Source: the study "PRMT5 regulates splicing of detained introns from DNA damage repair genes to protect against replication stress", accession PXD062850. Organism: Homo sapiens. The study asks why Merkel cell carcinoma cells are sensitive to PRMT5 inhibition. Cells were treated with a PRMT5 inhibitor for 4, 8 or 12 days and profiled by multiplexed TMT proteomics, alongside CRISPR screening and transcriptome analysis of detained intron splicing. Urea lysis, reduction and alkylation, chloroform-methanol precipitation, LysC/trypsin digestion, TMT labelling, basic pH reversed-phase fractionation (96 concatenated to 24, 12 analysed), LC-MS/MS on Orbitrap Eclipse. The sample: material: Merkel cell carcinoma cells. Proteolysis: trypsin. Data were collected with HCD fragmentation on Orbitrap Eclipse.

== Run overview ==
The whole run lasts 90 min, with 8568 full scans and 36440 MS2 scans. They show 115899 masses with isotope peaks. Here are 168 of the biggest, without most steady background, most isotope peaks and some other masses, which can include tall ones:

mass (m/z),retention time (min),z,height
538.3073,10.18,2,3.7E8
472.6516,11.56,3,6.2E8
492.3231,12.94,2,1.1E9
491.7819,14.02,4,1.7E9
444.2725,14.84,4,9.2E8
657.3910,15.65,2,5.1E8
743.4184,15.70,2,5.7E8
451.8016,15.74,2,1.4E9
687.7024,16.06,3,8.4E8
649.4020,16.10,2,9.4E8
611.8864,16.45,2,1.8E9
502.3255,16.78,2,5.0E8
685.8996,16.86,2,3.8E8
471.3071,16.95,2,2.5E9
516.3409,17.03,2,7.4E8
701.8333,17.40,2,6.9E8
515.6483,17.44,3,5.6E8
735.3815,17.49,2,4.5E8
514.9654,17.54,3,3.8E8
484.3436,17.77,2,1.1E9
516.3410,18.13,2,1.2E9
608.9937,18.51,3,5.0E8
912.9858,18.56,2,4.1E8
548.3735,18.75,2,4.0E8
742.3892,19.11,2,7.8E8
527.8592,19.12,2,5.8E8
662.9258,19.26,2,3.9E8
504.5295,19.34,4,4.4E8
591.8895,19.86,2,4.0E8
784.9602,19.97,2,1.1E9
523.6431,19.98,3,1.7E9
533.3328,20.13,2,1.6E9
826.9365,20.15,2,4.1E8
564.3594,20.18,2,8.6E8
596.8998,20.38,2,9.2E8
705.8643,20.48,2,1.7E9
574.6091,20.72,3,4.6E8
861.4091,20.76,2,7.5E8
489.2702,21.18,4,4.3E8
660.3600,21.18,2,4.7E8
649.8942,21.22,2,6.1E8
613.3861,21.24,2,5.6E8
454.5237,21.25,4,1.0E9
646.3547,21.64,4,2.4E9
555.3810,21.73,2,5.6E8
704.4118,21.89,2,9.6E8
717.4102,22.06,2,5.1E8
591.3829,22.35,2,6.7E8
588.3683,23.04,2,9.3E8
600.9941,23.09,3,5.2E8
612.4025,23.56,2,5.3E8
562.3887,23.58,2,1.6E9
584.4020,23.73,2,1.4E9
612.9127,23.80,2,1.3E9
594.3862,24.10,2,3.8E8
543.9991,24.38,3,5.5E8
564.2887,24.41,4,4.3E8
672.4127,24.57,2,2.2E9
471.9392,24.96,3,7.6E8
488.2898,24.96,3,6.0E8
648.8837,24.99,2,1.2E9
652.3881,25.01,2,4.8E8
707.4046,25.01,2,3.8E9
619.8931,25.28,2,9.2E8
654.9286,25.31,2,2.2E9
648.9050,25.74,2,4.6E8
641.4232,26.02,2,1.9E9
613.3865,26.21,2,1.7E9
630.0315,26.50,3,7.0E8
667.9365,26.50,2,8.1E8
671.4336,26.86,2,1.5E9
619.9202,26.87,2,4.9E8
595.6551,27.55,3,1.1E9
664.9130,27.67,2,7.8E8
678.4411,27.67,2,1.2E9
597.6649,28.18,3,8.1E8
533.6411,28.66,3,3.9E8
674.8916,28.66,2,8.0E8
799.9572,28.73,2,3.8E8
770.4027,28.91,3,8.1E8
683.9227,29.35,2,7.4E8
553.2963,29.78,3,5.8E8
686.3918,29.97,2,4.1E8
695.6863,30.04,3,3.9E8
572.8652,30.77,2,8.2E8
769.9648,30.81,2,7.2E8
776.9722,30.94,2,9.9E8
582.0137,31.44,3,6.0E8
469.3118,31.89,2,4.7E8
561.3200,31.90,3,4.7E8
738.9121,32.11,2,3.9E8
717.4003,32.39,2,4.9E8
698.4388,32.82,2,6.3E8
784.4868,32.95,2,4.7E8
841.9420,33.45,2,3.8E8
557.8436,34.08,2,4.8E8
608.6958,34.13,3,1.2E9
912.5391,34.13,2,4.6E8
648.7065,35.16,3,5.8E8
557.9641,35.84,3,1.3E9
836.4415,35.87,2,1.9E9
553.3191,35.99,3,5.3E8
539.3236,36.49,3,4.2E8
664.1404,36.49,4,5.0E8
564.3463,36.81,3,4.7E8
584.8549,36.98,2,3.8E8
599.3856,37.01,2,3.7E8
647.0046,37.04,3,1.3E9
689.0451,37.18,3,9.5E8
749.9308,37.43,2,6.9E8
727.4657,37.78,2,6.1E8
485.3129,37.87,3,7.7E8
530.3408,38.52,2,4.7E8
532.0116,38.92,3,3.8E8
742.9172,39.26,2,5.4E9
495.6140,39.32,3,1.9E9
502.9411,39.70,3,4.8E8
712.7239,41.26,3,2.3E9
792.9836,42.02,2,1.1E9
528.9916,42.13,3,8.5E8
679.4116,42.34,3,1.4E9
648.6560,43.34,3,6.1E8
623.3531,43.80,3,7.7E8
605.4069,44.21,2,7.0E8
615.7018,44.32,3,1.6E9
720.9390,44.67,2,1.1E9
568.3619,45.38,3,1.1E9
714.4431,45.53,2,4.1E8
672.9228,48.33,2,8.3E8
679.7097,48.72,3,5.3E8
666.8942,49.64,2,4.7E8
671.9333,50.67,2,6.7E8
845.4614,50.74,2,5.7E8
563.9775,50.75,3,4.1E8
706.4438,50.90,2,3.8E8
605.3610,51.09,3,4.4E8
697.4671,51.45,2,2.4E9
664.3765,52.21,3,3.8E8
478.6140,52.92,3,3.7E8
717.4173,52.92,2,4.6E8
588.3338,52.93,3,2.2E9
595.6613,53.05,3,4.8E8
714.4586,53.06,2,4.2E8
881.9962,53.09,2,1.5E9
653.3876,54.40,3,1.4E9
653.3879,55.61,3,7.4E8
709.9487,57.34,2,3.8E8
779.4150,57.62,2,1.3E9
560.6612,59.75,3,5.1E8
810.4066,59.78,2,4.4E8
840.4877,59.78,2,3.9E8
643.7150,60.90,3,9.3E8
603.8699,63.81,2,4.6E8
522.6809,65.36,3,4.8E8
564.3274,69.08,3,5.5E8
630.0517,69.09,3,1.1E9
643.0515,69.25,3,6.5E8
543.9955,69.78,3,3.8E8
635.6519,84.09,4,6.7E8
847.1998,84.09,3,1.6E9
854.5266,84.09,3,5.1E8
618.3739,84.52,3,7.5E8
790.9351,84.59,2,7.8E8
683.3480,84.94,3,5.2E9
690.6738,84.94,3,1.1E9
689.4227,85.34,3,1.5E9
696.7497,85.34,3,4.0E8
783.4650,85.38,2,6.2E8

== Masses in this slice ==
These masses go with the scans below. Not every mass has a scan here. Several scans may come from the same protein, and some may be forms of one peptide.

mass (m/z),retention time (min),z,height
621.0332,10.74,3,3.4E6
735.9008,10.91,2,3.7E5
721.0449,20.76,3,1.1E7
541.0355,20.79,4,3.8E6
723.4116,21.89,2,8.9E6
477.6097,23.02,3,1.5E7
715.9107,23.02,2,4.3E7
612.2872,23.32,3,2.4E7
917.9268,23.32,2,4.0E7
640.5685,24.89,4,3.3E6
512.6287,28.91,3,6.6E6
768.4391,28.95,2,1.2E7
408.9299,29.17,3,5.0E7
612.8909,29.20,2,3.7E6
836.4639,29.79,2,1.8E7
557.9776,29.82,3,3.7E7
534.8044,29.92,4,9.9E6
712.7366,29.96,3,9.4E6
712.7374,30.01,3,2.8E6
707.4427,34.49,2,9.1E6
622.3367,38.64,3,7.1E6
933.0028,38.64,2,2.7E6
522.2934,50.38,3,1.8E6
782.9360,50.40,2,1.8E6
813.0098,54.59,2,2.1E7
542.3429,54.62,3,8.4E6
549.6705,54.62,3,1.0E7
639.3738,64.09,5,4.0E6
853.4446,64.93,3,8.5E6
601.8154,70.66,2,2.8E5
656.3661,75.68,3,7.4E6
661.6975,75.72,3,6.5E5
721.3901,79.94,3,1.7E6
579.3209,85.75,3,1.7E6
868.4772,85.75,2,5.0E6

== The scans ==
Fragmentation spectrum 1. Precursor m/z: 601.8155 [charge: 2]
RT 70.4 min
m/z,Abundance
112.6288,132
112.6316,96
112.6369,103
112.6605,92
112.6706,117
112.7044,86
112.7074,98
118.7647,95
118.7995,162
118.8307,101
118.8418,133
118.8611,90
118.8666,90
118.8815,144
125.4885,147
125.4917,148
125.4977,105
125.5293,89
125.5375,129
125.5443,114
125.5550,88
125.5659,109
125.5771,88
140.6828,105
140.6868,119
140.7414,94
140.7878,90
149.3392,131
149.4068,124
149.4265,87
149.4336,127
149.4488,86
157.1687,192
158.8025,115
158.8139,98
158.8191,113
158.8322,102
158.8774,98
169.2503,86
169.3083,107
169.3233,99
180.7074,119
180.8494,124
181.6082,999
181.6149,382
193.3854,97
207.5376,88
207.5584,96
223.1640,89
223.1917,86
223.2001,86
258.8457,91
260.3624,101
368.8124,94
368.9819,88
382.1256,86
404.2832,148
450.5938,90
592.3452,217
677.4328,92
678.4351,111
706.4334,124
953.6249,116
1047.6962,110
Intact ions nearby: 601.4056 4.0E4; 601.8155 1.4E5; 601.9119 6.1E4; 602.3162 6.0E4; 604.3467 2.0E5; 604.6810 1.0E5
Best match: none found

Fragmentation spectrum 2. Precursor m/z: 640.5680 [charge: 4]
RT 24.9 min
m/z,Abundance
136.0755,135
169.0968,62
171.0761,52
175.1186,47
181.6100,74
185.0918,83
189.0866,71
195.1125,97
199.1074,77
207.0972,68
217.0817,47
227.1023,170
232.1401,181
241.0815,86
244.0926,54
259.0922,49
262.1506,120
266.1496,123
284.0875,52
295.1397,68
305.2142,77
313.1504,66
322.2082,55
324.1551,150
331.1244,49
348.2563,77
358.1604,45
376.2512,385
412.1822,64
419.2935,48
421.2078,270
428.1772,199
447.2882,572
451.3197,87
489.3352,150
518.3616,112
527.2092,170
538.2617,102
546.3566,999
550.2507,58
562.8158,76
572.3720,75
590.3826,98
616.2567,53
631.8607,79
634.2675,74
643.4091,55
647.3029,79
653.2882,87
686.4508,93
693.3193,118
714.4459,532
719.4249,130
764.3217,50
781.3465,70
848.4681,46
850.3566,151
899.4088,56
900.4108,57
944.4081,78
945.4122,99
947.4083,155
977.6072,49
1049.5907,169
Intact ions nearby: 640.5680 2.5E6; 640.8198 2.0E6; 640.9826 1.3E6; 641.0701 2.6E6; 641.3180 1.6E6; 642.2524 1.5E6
Best match: (+304.21)-AAVPAPPPEPEGQDPPAPSQDTS (0.90)
From: Biorientation of chromosomes in cell division protein 1 (BOD1, Q96IK1)
Peak annotations:
y2-H2O: 189.0866
y2: 207.0972
internal-PAP: 266.1496
internal-PSQ-H2O: 295.1397
tag ion: 305.2142
internal-PSQ: 313.1504
internal-PPE: 324.1551
internal-SQD: 331.1244
a1: 348.2563
b1: 376.2512
internal-PEGQ: 412.1822
a2: 419.2935
internal-PPPE: 421.2078
internal-PSQD: 428.1772
b2: 447.2882
a3: 518.3616
internal-PEGQD: 527.2092
b3: 546.3566
internal-PPEPE: 550.2507
y6-H2O: 616.2567
y6: 634.2675
b4: 643.4091
internal-PPPEPE: 647.3029
a5: 686.4508
b5: 714.4459
y9: 899.4088
y9 isotope: 900.4108

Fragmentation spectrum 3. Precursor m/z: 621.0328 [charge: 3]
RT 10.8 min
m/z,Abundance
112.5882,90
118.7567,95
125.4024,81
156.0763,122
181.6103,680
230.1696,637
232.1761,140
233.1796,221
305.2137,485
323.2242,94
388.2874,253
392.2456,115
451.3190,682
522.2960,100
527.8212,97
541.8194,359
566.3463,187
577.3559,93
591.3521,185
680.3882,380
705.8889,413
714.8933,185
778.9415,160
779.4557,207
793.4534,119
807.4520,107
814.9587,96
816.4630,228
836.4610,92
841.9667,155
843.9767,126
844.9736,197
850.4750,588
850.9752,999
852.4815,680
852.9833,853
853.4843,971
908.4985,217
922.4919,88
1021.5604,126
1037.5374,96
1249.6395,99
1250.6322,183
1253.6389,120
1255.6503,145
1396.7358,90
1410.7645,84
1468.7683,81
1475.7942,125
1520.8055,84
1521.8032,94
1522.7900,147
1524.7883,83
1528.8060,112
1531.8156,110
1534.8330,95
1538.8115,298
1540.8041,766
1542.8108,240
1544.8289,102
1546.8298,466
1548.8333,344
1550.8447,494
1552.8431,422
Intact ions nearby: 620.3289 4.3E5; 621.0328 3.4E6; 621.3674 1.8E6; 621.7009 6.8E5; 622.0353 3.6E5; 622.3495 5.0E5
Best match: (+304.21)-SK(+304.21)EEVNDK(+304.21) (0.99)
From: Polycomb complex protein BMI-1 (BMI1, P35226)
Peak annotations:
tag ion: 305.2137
b1: 392.2456
y1: 451.3190
b4++: 541.8194
y2: 566.3463
b5++: 591.3521
y3: 680.3882
b7++: 705.8889
y4: 779.4557
y5: 908.4985
y6: 1037.5374
b7: 1410.7645

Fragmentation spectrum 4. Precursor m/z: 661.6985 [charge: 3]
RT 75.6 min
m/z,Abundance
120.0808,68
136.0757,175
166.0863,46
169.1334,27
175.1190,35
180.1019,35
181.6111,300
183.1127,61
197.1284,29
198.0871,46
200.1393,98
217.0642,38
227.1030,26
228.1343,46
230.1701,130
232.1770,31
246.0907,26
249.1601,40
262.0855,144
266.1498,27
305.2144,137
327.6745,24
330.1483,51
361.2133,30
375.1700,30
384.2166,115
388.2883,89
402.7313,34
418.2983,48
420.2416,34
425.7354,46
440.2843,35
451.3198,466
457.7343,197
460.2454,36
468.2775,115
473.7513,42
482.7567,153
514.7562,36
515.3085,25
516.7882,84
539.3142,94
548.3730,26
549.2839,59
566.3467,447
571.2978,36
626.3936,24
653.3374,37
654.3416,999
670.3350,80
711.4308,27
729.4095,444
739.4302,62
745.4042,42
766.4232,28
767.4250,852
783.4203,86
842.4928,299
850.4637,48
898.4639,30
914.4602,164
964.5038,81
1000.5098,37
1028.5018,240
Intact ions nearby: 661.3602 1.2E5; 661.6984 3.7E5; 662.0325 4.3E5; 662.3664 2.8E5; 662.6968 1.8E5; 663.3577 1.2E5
Best match: (+304.21)-YADLM(+15.99)NILYDK(+304.21) (0.99)
From: GTP-binding protein 4 (GTPBP4, Q9BZE4)
Peak annotations:
Y immonium: 136.0757
internal-NI-CO: 200.1393
internal-NI: 228.1343
internal-M(+15.99)N: 262.0855
tag ion: 305.2144
internal-LM(+15.99)N: 375.1700
a1: 440.2843
y1: 451.3198
b1: 468.2775
b2: 539.3142
y2: 566.3467
b3: 654.3416
y3: 729.4095
a4: 739.4302
b4: 767.4250
y4: 842.4928
b5-CH4SO: 850.4637
b5: 914.4602
b6-CH4SO: 964.5038
a6: 1000.5098
b6: 1028.5018

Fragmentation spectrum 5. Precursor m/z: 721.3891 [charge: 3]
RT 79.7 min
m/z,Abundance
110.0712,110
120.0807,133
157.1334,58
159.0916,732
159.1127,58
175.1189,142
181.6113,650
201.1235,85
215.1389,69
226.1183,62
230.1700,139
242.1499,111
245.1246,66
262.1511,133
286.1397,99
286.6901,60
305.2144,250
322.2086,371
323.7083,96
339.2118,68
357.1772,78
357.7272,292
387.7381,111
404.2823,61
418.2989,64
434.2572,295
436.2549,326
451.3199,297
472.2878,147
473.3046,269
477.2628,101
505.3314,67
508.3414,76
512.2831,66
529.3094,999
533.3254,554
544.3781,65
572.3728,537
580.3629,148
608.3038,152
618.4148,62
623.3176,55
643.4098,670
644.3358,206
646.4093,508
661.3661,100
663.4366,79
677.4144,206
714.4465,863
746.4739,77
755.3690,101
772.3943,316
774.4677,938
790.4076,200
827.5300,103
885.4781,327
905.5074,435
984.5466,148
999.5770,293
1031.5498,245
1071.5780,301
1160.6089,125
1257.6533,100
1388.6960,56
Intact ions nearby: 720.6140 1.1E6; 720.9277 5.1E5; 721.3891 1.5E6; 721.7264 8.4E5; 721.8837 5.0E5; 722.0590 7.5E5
Best match: (+304.21)-EVLQMWSVLQDGPISR (0.99)
From: KICSTOR complex protein kaptin (KPTN, Q9Y664)
Peak annotations:
W immonium: 159.0916
y1: 175.1189
internal-IS: 201.1235
internal-LQ: 242.1499
y2-NH3: 245.1246
y2: 262.1511
tag ion: 305.2144
internal-LQD: 357.1772
b1: 434.2572
y4: 472.2878
a2: 505.3314
y5-NH3: 512.2831
y5: 529.3094
b2: 533.3254
a3: 618.4148
y6: 644.3358
b3: 646.4093
a4: 746.4739
y7-NH3: 755.3690
y7: 772.3943
b4: 774.4677
y8: 885.4781
b5: 905.5074
y9: 984.5466
y10: 1071.5780
b7-H2O: 1160.6089
y11: 1257.6533
y12: 1388.6960

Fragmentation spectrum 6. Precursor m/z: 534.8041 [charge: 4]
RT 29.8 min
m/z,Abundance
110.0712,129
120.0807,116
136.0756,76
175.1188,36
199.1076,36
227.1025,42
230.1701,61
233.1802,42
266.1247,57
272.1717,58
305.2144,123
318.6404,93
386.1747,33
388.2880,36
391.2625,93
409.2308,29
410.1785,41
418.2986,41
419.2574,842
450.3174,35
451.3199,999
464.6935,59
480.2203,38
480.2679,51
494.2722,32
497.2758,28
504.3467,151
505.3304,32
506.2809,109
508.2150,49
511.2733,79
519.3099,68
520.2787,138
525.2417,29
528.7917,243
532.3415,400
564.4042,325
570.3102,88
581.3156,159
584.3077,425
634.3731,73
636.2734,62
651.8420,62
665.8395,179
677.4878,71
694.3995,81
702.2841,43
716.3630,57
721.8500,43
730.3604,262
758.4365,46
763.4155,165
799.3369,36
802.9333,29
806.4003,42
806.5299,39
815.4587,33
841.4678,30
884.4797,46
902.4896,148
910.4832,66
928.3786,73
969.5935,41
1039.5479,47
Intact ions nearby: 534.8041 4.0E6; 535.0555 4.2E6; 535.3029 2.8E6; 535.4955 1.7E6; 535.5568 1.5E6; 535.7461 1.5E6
Best match: (+304.21)-NIPEGSHQYELLK(+304.21) (0.99)
From: MOB kinase activator 1A (MOB1A, Q9H8S9) (or a close relative)
Peak annotations:
H immonium: 110.0712
Y immonium: 136.0756
internal-PE-CO: 199.1076
internal-PE: 227.1025
internal-HQ: 266.1247
tag ion: 305.2144
a1: 391.2625
internal-GSHQ: 410.1785
b1: 419.2574
y1: 451.3199
a2: 504.3467
internal-PEGSH: 508.2150
b7-H2O++: 511.2733
b7++: 520.2787
b2: 532.3415
y2: 564.4042
b8++: 584.3077
internal-PEGSHQ: 636.2734
b9++: 665.8395
y3: 677.4878
b10-NH3++: 721.8500
b10++: 730.3604
b4: 758.4365
y11++: 802.9333
y4: 806.5299
b5: 815.4587
b6-H2O: 884.4797
b6: 902.4896
y5: 969.5935
b7: 1039.5479
Probable second peptide in the scan: (+304.21)-LSEEFLTAHPR/3 at m/z 535.30, with y1 175.1188, y2 272.1717, y3 409.2308, y4 480.2679, b2 505.3304, y5 581.3156, b3 634.3731, y6 694.3995, b4 763.4155, y7 841.4678, b5 910.4832

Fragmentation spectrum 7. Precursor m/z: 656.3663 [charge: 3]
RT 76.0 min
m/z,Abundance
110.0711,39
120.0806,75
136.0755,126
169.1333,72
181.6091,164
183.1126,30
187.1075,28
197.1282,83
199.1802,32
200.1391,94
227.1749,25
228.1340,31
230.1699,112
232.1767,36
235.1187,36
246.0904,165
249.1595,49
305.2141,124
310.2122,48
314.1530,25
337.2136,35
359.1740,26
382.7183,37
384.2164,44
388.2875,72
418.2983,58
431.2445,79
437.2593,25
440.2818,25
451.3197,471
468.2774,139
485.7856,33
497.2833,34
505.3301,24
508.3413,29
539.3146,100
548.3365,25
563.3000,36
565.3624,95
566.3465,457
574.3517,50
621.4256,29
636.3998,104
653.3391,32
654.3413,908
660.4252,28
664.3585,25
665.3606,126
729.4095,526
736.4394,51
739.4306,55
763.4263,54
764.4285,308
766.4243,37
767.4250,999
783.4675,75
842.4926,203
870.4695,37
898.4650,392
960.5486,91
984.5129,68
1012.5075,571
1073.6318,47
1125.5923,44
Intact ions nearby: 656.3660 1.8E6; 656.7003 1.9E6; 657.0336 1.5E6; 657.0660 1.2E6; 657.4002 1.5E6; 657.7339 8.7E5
Relative to scan 4, the neutral mass is about 16.00 Da lighter. Shared peaks include that scan's b1, b2, b3, b4, y1, y2, y3 and y4. Moved by the same mass: scan 4's b5 to 898.4650, b6 to 1012.5075.
Best match: (+304.21)-YADLMNILYDK(+304.21) (0.99)
From: GTP-binding protein 4 (GTPBP4, Q9BZE4)
Peak annotations:
Y immonium: 136.0755
internal-IL-CO: 199.1802
internal-NI-CO: 200.1391
internal-IL: 227.1749
internal-NI: 228.1340
internal-MN: 246.0904
tag ion: 305.2141
internal-LMN: 359.1740
a1: 440.2818
y1: 451.3197
b1: 468.2774
b2: 539.3146
y2-H2O: 548.3365
y2: 566.3465
b3: 654.3413
y3: 729.4095
a4: 739.4306
b4: 767.4250
y4: 842.4926
a5: 870.4695
b5: 898.4650
a6: 984.5129
b6: 1012.5075
b7: 1125.5923

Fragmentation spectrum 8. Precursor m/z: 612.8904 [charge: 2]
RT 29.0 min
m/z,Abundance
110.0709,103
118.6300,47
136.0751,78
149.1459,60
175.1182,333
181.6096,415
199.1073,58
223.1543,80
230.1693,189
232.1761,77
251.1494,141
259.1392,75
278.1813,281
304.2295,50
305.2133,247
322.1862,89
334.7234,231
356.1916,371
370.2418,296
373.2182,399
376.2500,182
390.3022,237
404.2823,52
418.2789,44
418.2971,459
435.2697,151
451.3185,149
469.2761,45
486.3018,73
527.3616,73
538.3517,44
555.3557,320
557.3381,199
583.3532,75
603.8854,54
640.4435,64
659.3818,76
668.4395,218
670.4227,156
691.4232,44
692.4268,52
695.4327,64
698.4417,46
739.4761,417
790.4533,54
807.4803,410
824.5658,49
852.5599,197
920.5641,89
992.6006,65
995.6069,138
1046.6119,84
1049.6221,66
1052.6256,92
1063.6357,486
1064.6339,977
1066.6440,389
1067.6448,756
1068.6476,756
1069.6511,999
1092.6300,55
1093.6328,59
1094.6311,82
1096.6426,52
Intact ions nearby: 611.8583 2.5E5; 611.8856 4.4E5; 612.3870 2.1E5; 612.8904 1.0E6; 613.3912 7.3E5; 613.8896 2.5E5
Best match: (+304.21)-LHLAIPTR (0.99)
From: GTP-binding protein 4 (GTPBP4, Q9BZE4)
Peak annotations:
H immonium: 110.0709
y1: 175.1182
y2-NH3: 259.1392
tag ion: 305.2133
internal-HLA: 322.1862
y3-NH3: 356.1916
b4++: 370.2418
y3: 373.2182
a1: 390.3022
b1: 418.2971
internal-HLAI: 435.2697
y4-NH3: 469.2761
y4: 486.3018
a2: 527.3616
b2: 555.3557
y5: 557.3381
prec-H2O++: 603.8854
a3: 640.4435
b3: 668.4395
y6: 670.4227
b4: 739.4761
y7-NH3: 790.4533
y7: 807.4803
a5: 824.5658
b5: 852.5599

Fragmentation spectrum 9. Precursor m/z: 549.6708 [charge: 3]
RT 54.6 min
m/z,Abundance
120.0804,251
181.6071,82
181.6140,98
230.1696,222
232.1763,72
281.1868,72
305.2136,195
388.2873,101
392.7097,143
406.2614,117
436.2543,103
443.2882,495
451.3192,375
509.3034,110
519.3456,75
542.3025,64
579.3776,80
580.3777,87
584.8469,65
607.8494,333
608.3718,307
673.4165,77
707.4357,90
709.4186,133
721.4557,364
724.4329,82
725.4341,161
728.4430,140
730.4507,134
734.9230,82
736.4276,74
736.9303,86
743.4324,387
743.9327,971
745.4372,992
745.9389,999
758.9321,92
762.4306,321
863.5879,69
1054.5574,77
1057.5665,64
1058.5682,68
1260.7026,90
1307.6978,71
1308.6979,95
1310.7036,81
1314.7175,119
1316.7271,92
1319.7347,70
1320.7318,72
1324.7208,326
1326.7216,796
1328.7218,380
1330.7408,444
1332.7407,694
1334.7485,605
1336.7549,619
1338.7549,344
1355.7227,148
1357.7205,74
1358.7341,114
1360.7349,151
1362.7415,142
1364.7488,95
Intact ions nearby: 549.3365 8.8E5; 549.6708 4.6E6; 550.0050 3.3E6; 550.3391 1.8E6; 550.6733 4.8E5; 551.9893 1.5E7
Best match: unknown

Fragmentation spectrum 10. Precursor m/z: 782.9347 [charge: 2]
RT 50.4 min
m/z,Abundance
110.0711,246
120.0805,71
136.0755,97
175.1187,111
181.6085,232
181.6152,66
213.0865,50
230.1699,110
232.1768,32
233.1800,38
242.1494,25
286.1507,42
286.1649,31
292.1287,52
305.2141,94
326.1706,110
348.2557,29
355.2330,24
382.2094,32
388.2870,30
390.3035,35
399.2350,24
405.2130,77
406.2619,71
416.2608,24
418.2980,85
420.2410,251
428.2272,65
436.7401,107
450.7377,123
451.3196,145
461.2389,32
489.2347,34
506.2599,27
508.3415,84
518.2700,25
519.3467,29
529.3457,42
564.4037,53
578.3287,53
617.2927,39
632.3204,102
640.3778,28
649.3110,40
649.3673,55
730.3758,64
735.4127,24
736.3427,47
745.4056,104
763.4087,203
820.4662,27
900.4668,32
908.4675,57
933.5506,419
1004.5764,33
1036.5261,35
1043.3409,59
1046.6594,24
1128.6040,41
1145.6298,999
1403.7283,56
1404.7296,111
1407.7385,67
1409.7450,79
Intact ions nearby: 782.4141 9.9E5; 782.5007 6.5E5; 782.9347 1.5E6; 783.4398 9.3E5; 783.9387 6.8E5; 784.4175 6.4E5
Best match: (+304.21)-DPDLYQLLQR (0.99)
From: Tachykinin-3 (TAC3, Q9UHF0)
Peak annotations:
Y immonium: 136.0755
y1: 175.1187
internal-PD: 213.0865
internal-QL: 242.1494
y2-NH3: 286.1507
internal-YQ: 292.1287
tag ion: 305.2141
internal-PDL: 326.1706
internal-QLL: 355.2330
y3-NH3: 399.2350
internal-LYQ: 405.2130
y3: 416.2608
b1: 420.2410
internal-PDLY: 489.2347
y4: 529.3457
internal-PDLYQ: 617.2927
b3: 632.3204
y5-NH3: 640.3778
internal-PDLYQL: 730.3758
b4: 745.4056
y6: 820.4662
b5: 908.4675
y7: 933.5506
b6: 1036.5261
y9-NH3: 1128.6040
y9: 1145.6298

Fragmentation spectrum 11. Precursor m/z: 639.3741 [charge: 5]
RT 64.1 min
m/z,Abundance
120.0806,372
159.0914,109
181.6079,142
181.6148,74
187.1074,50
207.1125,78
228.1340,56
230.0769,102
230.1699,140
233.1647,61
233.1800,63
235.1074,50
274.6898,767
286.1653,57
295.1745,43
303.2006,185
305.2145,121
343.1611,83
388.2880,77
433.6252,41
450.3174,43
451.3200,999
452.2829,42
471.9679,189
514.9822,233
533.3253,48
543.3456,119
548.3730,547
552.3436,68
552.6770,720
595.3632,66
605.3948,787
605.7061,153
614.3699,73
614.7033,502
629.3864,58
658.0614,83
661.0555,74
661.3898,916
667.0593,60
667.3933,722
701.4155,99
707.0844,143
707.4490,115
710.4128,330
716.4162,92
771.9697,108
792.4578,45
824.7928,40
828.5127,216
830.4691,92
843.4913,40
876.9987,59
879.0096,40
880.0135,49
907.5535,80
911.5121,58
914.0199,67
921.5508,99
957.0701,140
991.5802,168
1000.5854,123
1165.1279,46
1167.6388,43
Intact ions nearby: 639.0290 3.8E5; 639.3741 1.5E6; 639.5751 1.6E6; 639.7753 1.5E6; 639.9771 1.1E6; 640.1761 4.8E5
Best match: (+304.21)-K(+304.21)K(+304.21)EDELWASFLNDVGPK(+304.21) (0.99)
From: Craniofacial development protein 1 (CFDP1, Q9UEE9)
Peak annotations:
F immonium: 120.0806
W immonium: 159.0914
internal-SF-CO: 207.1125
internal-LN: 228.1340
internal-ND: 230.0769
internal-SF: 235.1074
y2++: 274.6898
y3++: 303.2006
tag ion: 305.2145
internal-LND: 343.1611
b3+++: 433.6252
y1: 451.3200
b4+++: 471.9679
b5+++: 514.9822
y2: 548.3730
b6+++: 552.6770
y3: 605.3948
b7+++: 614.7033
b9+++: 667.3933
b4++: 707.4490
b10+++: 716.4162
b5++: 771.9697
b6++: 828.5127
b13+++: 830.4691
b7++: 921.5508
b8++: 957.0701
b9-H2O++: 991.5802
b9++: 1000.5854

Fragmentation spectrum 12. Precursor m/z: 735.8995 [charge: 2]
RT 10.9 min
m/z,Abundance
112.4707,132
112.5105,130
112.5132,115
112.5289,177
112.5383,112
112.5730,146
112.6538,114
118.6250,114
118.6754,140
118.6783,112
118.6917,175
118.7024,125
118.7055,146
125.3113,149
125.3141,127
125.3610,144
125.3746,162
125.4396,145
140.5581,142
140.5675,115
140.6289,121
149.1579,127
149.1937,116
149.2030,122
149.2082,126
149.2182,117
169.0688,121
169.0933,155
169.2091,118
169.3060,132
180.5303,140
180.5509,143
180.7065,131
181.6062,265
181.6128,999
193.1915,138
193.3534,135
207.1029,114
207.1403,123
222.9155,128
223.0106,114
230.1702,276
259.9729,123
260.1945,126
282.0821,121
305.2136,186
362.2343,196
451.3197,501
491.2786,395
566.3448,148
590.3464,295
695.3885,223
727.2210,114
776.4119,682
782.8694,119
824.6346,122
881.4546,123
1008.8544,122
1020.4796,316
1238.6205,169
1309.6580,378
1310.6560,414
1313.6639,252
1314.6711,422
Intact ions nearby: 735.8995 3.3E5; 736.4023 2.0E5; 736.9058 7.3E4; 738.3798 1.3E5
Best match: (+304.21)-GEVADEDK(+304.21) (0.99)
From: Polycomb complex protein BMI-1 (BMI1, P35226)
Peak annotations:
tag ion: 305.2136
b1: 362.2343
y1: 451.3197
b2: 491.2786
y2: 566.3448
b3: 590.3464
y3: 695.3885
b5: 776.4119
y5: 881.4546
b7: 1020.4796

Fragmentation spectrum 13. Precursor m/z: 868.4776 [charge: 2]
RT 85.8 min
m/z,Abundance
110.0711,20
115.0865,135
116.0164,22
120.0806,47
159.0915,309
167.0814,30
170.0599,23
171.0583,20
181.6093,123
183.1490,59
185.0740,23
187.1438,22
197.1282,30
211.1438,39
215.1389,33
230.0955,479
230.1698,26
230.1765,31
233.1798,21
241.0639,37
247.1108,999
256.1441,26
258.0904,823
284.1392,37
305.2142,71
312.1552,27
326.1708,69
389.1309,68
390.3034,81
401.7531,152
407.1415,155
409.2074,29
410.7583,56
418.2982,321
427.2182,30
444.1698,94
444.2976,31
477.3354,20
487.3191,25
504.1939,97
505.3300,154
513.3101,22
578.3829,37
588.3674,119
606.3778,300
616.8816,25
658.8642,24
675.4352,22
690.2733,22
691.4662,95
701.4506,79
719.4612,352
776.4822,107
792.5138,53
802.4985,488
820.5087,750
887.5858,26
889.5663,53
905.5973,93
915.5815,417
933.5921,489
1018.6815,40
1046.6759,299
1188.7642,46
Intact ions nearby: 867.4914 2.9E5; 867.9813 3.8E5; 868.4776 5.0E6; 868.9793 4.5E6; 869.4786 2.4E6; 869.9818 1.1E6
Best match: (+304.21)-LSTLTLLWPC(+57.02)PM (0.99)
From: ATP-dependent RNA helicase DHX30 (DHX30, Q7L2E3)
Peak annotations:
W immonium: 159.0915
internal-TL-CO: 187.1438
internal-TL-H2O: 197.1282
internal-TL: 215.1389
internal-PC(+57.02)-CO: 230.0955
y2: 247.1108
internal-WP-CO: 256.1441
internal-PC(+57.02): 258.0904
internal-WP: 284.1392
tag ion: 305.2142
y3-H2O: 389.1309
a1: 390.3034
y3: 407.1415
b1: 418.2982
internal-WPC(+57.02): 444.1698
a2: 477.3354
b2-H2O: 487.3191
y4: 504.1939
b2: 505.3300
a3: 578.3829
b3-H2O: 588.3674
b3: 606.3778
y5: 690.2733
a4: 691.4662
b4-H2O: 701.4506
b4: 719.4612
a5: 792.5138
b5-H2O: 802.4985
b5: 820.5087
a6: 905.5973
b6-H2O: 915.5815
b6: 933.5921
a7: 1018.6815
b7: 1046.6759

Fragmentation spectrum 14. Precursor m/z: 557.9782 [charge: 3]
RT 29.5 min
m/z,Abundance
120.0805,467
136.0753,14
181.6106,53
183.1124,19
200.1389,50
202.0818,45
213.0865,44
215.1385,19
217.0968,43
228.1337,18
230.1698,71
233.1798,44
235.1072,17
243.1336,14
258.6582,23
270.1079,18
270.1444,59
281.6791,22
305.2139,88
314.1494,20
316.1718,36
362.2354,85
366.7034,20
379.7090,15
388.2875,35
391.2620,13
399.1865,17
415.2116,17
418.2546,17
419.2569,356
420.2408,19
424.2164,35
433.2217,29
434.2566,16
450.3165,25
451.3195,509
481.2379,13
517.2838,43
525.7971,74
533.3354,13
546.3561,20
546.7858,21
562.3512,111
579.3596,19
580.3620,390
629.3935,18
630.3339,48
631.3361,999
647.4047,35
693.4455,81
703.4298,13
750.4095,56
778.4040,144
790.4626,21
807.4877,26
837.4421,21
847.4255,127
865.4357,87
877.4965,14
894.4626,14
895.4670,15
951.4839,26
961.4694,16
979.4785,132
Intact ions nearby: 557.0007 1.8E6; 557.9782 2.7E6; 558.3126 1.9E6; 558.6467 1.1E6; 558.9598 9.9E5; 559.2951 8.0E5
Best match: (+304.21)-GGPDFSNLEK(+304.21) (0.99)
From: NudC domain-containing protein 2 (NUDCD2, Q8WVJ2)
Peak annotations:
F immonium: 120.0805
internal-NL-CO: 200.1389
internal-SN: 202.0818
internal-PD: 213.0865
internal-LE-CO: 215.1385
internal-FS-H2O: 217.0968
internal-NL: 228.1337
internal-FS: 235.1072
internal-LE: 243.1336
internal-GPD: 270.1079
y2-H2O++: 281.6791
tag ion: 305.2139
b1: 362.2354
a2: 391.2620
b2: 419.2569
y1: 451.3195
y2-H2O: 562.3512
y2: 580.3620
b4: 631.3361
y3: 693.4455
a5: 750.4095
b5: 778.4040
y4-NH3: 790.4626
y4: 807.4877
a6: 837.4421
b6-H2O: 847.4255
b6: 865.4357
y5-NH3: 877.4965
a7: 951.4839
b7-H2O: 961.4694
b7: 979.4785

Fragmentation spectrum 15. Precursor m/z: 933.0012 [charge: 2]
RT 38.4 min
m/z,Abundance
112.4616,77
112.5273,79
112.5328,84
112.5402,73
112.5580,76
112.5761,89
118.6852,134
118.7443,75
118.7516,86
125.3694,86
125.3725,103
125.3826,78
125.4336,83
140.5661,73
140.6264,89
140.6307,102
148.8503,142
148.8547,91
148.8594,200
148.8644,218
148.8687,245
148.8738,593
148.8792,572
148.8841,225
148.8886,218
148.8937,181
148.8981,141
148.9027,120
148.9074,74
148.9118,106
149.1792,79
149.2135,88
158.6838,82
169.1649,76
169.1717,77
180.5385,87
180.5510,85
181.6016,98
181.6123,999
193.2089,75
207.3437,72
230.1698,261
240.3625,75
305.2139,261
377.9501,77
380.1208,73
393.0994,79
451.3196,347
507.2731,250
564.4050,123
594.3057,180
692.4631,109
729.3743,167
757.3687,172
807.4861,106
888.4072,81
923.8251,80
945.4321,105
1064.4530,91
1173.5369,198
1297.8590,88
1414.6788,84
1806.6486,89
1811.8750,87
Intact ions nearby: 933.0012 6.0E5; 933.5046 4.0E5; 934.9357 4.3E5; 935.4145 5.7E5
Best match: (+304.21)-SDSYMGLDQIK(+304.21) (0.99)
From: Translocation protein SEC63 homolog (SEC63, Q9UGP8)
Peak annotations:
tag ion: 305.2139
y1: 451.3196
b2: 507.2731
y2: 564.4050
b3: 594.3057
y3: 692.4631
a4: 729.3743
b4: 757.3687
y4: 807.4861
b5: 888.4072
b6: 945.4321
b8: 1173.5369
b10: 1414.6788

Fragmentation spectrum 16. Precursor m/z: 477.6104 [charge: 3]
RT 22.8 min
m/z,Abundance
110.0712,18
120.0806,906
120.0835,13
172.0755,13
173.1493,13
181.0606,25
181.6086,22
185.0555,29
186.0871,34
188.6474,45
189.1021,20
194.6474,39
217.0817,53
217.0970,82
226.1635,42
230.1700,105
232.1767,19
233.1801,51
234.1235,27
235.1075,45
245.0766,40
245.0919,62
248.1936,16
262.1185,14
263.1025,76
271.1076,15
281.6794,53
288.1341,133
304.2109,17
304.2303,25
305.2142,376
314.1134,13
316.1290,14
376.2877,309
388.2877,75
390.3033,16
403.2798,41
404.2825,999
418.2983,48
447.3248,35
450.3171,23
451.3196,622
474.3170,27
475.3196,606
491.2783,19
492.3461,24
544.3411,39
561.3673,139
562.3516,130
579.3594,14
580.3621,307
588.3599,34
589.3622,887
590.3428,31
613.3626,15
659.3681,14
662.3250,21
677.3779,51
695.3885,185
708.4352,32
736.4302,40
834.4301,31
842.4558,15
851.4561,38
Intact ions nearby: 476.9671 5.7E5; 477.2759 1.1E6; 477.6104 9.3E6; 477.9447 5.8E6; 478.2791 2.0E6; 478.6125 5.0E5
Best match: (+304.21)-VASMASEK(+304.21) (0.90)
From: Ovalbumin (SERPINB14, P01012, Gallus gallus), a common contaminant
Peak annotations:
internal-SE: 217.0817
y1++: 226.1635
y2-H2O++: 281.6794
tag ion: 305.2142
a1: 376.2877
b1: 404.2825
a2: 447.3248
y1: 451.3196
b2: 475.3196
b3-H2O: 544.3411
b3: 562.3516
y2: 580.3621
b6: 851.4561

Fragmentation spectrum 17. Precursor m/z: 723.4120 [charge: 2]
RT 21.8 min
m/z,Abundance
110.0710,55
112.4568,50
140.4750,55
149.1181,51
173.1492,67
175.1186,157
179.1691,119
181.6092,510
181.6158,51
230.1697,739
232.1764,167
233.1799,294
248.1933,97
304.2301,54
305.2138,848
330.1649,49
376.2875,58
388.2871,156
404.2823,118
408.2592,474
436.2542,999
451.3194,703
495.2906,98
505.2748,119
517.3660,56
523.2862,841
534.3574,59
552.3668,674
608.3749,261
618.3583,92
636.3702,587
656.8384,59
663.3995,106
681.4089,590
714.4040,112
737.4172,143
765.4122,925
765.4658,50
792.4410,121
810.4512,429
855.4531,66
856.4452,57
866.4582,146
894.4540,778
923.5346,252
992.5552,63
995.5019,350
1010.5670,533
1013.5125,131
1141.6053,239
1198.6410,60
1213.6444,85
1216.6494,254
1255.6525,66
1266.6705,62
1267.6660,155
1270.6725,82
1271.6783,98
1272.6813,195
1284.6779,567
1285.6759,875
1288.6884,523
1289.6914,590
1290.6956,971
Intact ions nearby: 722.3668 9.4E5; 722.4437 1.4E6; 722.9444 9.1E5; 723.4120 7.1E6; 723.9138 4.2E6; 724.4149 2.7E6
Best match: (+304.21)-MSLEETK(+304.21) (0.99)
From: G protein pathway suppressor 2 (GPS2, Q13227)
Peak annotations:
tag ion: 305.2138
internal-SLE: 330.1649
a1: 408.2592
b1: 436.2542
y1: 451.3194
a2: 495.2906
b2-H2O: 505.2748
b2: 523.2862
y2-H2O: 534.3574
y2: 552.3668
a3: 608.3749
b3-H2O: 618.3583
b3: 636.3702
y3-H2O: 663.3995
y3: 681.4089
prec-H2O++: 714.4040
a4: 737.4172
b4: 765.4122
y4-H2O: 792.4410
y4: 810.4512
a5: 866.4582
b5: 894.4540
y5: 923.5346
y6-H2O: 992.5552
b6: 995.5019
y6: 1010.5670

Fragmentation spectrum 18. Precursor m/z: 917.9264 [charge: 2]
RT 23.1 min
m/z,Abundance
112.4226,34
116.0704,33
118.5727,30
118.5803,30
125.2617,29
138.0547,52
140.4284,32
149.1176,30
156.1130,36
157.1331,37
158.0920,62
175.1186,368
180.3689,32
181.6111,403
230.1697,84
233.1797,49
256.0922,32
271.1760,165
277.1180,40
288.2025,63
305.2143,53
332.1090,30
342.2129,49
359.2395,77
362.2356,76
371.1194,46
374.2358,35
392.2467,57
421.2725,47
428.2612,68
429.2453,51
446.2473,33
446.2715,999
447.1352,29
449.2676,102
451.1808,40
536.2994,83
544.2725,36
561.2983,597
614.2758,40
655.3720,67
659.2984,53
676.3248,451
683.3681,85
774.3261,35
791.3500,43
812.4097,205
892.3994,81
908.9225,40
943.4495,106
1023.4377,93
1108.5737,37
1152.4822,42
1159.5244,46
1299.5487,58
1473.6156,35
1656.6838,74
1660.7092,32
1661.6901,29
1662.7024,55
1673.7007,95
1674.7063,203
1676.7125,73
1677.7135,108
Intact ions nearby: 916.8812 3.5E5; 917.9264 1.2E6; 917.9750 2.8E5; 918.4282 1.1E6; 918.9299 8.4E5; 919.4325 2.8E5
Best match: (+304.21)-GSSFEMTDDDSAIR (0.99)
From: ATP-dependent RNA helicase DHX30 (DHX30, Q7L2E3)
Peak annotations:
y1-NH3: 158.0920
y1: 175.1186
y2-NH3: 271.1760
internal-FE: 277.1180
y2: 288.2025
tag ion: 305.2143
internal-TDD: 332.1090
y3-NH3: 342.2129
y3: 359.2395
b1: 362.2356
a2: 421.2725
y4-H2O: 428.2612
y4-NH3: 429.2453
y4: 446.2715
internal-TDDD: 447.1352
b2: 449.2676
internal-SSFE: 451.1808
b3: 536.2994
y5-NH3: 544.2725
y5: 561.2983
a4: 655.3720
y6-NH3: 659.2984
y6: 676.3248
b4: 683.3681
y7-NH3: 774.3261
y7: 791.3500
b5: 812.4097
y8: 892.3994
prec-H2O++: 908.9225
b6: 943.4495
y9: 1023.4377
y10: 1152.4822
b8: 1159.5244
y11: 1299.5487
y13: 1473.6156

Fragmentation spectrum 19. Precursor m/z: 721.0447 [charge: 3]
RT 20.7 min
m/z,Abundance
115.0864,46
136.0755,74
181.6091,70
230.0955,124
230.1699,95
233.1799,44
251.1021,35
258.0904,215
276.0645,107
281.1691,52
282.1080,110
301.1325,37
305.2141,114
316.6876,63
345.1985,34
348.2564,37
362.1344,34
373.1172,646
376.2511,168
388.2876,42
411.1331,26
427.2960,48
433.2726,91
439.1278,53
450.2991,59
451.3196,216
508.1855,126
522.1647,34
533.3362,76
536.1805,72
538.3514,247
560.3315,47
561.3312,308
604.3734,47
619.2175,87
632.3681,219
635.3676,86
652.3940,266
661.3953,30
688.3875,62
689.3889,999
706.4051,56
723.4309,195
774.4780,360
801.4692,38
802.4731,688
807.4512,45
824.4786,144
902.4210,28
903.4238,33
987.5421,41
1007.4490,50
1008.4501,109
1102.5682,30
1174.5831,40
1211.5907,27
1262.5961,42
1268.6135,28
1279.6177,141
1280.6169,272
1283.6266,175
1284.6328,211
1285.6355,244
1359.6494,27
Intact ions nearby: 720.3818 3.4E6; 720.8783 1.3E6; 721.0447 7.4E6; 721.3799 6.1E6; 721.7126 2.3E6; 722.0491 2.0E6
Best match: (+304.21)-AGQAGLPC(+57.02)DYTANSK(+304.21) (0.99)
From: Major centromere autoantigen B (CENPB, P07199)
Peak annotations:
Y immonium: 136.0755
internal-PC(+57.02)-CO: 230.0955
internal-PC(+57.02): 258.0904
internal-C(+57.02)D: 276.0645
tag ion: 305.2141
a1: 348.2564
internal-PC(+57.02)D: 373.1172
b1: 376.2511
b2: 433.2726
internal-C(+57.02)DY: 439.1278
y1: 451.3196
a3: 533.3362
internal-PC(+57.02)DY: 536.1805
y2: 538.3514
b3: 561.3312
a4: 604.3734
b4: 632.3681
y3-NH3: 635.3676
y3: 652.3940
a5: 661.3953
b5: 689.3889
y4-NH3: 706.4051
y4: 723.4309
a6: 774.4780
b6: 802.4731
y5-NH3: 807.4512
y5: 824.4786
y6: 987.5421
y7: 1102.5682
b9: 1174.5831
y8: 1262.5961
y9: 1359.6494

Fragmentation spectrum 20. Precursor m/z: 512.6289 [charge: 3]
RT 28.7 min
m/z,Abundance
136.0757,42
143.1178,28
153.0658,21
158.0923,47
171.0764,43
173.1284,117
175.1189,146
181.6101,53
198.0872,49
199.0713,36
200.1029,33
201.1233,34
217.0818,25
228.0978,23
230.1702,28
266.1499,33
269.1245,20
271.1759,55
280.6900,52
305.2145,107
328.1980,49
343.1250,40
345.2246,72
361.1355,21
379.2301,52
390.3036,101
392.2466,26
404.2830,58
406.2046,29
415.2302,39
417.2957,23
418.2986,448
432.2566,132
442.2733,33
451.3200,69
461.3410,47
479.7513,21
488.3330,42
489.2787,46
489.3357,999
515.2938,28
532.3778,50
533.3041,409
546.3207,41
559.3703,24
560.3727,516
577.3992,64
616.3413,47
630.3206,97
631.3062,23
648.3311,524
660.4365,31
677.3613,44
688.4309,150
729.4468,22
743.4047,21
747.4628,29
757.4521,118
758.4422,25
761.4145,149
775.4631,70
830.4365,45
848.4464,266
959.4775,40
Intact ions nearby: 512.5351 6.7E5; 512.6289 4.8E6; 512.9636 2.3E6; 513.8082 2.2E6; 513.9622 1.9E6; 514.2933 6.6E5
Best match: (+304.21)-LAAQSLDTSGLR (0.99)
From: Major centromere autoantigen B (CENPB, P07199)
Peak annotations:
y1-NH3: 158.0923
internal-SL-CO: 173.1284
y1: 175.1189
internal-DT-H2O: 199.0713
internal-AQ: 200.1029
internal-SL: 201.1233
internal-DT: 217.0818
y2-NH3: 271.1759
tag ion: 305.2145
y3-NH3: 328.1980
y3: 345.2246
internal-DTSG: 361.1355
a1: 390.3036
y4-NH3: 415.2302
b1: 418.2986
y4: 432.2566
a2: 461.3410
y9-H2O++: 479.7513
b2: 489.3357
y5-H2O: 515.2938
a3: 532.3778
y5: 533.3041
b3: 560.3727
y6-H2O: 630.3206
y6-NH3: 631.3062
y6: 648.3311
a4: 660.4365
b4: 688.4309
y7-H2O: 743.4047
b5-H2O: 757.4521
b5-NH3: 758.4422
y7: 761.4145
b5: 775.4631
y8-H2O: 830.4365
y8: 848.4464
y9-NH3: 959.4775

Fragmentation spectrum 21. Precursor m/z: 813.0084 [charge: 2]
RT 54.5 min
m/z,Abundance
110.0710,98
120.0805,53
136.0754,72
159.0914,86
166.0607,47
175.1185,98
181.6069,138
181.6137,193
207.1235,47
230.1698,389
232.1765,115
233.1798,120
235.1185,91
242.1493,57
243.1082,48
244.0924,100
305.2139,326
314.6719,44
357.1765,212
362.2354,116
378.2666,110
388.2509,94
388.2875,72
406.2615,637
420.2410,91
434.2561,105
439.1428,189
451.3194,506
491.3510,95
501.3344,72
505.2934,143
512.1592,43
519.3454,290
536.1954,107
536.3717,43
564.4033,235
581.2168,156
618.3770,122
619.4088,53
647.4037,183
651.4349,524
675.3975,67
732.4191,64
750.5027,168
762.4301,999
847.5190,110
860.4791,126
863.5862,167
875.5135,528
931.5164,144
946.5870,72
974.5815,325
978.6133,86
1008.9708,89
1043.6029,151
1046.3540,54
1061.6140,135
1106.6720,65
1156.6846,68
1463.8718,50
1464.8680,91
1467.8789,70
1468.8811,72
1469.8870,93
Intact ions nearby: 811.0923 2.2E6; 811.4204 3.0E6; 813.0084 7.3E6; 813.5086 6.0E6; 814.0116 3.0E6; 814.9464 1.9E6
Best match: (+304.21)-TIQDLVSLK(+304.21) (0.99)
From: Translocation protein SEC63 homolog (SEC63, Q9UGP8)
Peak annotations:
internal-IQ: 242.1493
internal-QD: 244.0924
tag ion: 305.2139
internal-IQD: 357.1765
a1: 378.2666
b1: 406.2615
y1: 451.3194
a2: 491.3510
b2-H2O: 501.3344
b2: 519.3454
y2: 564.4033
a3: 619.4088
b3: 647.4037
y3: 651.4349
y4: 750.5027
b4: 762.4301
a5: 847.5190
y5: 863.5862
b5: 875.5135
a6: 946.5870
b6: 974.5815
y6: 978.6133
b7-H2O: 1043.6029
b7: 1061.6140
y7: 1106.6720
b8-H2O: 1156.6846

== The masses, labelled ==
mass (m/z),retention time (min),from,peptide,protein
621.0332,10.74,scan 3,(+304.21)-SK(+304.21)EEVNDK(+304.21),BMI1
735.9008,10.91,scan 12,(+304.21)-GEVADEDK(+304.21),BMI1
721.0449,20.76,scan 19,(+304.21)-AGQAGLPC(+57.02)DYTANSK(+304.21),CENPB
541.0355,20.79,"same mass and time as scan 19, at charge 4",(+304.21)-AGQAGLPC(+57.02)DYTANSK(+304.21),CENPB
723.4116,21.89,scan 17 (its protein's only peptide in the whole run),(+304.21)-MSLEETK(+304.21),GPS2 (rests on one peptide)
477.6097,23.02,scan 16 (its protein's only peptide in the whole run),(+304.21)-VASMASEK(+304.21),"SERPINB14 of Gallus gallus, a contaminant (rests on one peptide)"
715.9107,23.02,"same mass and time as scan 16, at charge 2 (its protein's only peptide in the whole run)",(+304.21)-VASMASEK(+304.21),"SERPINB14 of Gallus gallus, a contaminant (rests on one peptide)"
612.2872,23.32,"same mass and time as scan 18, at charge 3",(+304.21)-GSSFEMTDDDSAIR,DHX30
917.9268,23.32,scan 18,(+304.21)-GSSFEMTDDDSAIR,DHX30
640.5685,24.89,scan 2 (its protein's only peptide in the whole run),(+304.21)-AAVPAPPPEPEGQDPPAPSQDTS,BOD1 (rests on one peptide)
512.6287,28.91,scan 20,(+304.21)-LAAQSLDTSGLR,CENPB
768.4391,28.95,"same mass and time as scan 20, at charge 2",(+304.21)-LAAQSLDTSGLR,CENPB
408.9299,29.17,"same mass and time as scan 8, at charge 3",(+304.21)-LHLAIPTR,GTPBP4
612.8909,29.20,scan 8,(+304.21)-LHLAIPTR,GTPBP4
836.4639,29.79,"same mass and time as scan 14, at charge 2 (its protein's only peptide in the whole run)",(+304.21)-GGPDFSNLEK(+304.21),NUDCD2 (rests on one peptide)
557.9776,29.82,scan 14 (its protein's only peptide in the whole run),(+304.21)-GGPDFSNLEK(+304.21),NUDCD2 (rests on one peptide)
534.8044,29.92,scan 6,(+304.21)-NIPEGSHQYELLK(+304.21),MOB1A (or a close relative)
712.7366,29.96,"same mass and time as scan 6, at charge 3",(+304.21)-NIPEGSHQYELLK(+304.21),MOB1A (or a close relative)
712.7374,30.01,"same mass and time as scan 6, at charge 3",(+304.21)-NIPEGSHQYELLK(+304.21),MOB1A (or a close relative)
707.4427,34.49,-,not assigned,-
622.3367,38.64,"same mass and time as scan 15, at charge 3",(+304.21)-SDSYMGLDQIK(+304.21),SEC63
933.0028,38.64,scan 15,(+304.21)-SDSYMGLDQIK(+304.21),SEC63
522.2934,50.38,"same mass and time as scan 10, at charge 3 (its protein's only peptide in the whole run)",(+304.21)-DPDLYQLLQR,TAC3 (rests on one peptide)
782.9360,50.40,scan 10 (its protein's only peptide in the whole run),(+304.21)-DPDLYQLLQR,TAC3 (rests on one peptide)
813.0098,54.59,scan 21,(+304.21)-TIQDLVSLK(+304.21),SEC63
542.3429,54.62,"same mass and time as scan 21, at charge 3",(+304.21)-TIQDLVSLK(+304.21),SEC63
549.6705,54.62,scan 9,not assigned,-
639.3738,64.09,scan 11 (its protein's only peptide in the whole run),(+304.21)-K(+304.21)K(+304.21)EDELWASFLNDVGPK(+304.21),CFDP1 (rests on one peptide)
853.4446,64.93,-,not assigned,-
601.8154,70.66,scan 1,not assigned,-
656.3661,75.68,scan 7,(+304.21)-YADLMNILYDK(+304.21),GTPBP4
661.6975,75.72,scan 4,(+304.21)-YADLM(+15.99)NILYDK(+304.21),GTPBP4
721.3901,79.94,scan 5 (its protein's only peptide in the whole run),(+304.21)-EVLQMWSVLQDGPISR,KPTN (rests on one peptide)
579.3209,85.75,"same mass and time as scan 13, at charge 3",(+304.21)-LSTLTLLWPC(+57.02)PM,DHX30
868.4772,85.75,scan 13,(+304.21)-LSTLTLLWPC(+57.02)PM,DHX30

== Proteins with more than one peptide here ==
- Scans 3 and 12: 2 peptides of Polycomb complex protein BMI-1 (BMI1, P35226). These scans cover residues 115-122 and 154-161 of its 326 residues.
- Scans 4, 7 and 8: 2 peptides of GTP-binding protein 4 (GTPBP4, Q9BZE4). These scans cover residues 79-89 and 360-367 of its 634 residues.
- Scans 13 and 18: 2 peptides of ATP-dependent RNA helicase DHX30 (DHX30, Q7L2E3). These scans cover residues 224-237 and 277-288 of its 1194 residues.
- Scans 15 and 21: 2 peptides of Translocation protein SEC63 homolog (SEC63, Q9UGP8). These scans cover residues 408-416 and 700-710 of its 760 residues.
- Scans 19 and 20: 2 peptides of Major centromere autoantigen B (CENPB, P07199). These scans cover residues 252-266 and 299-310 of its 599 residues.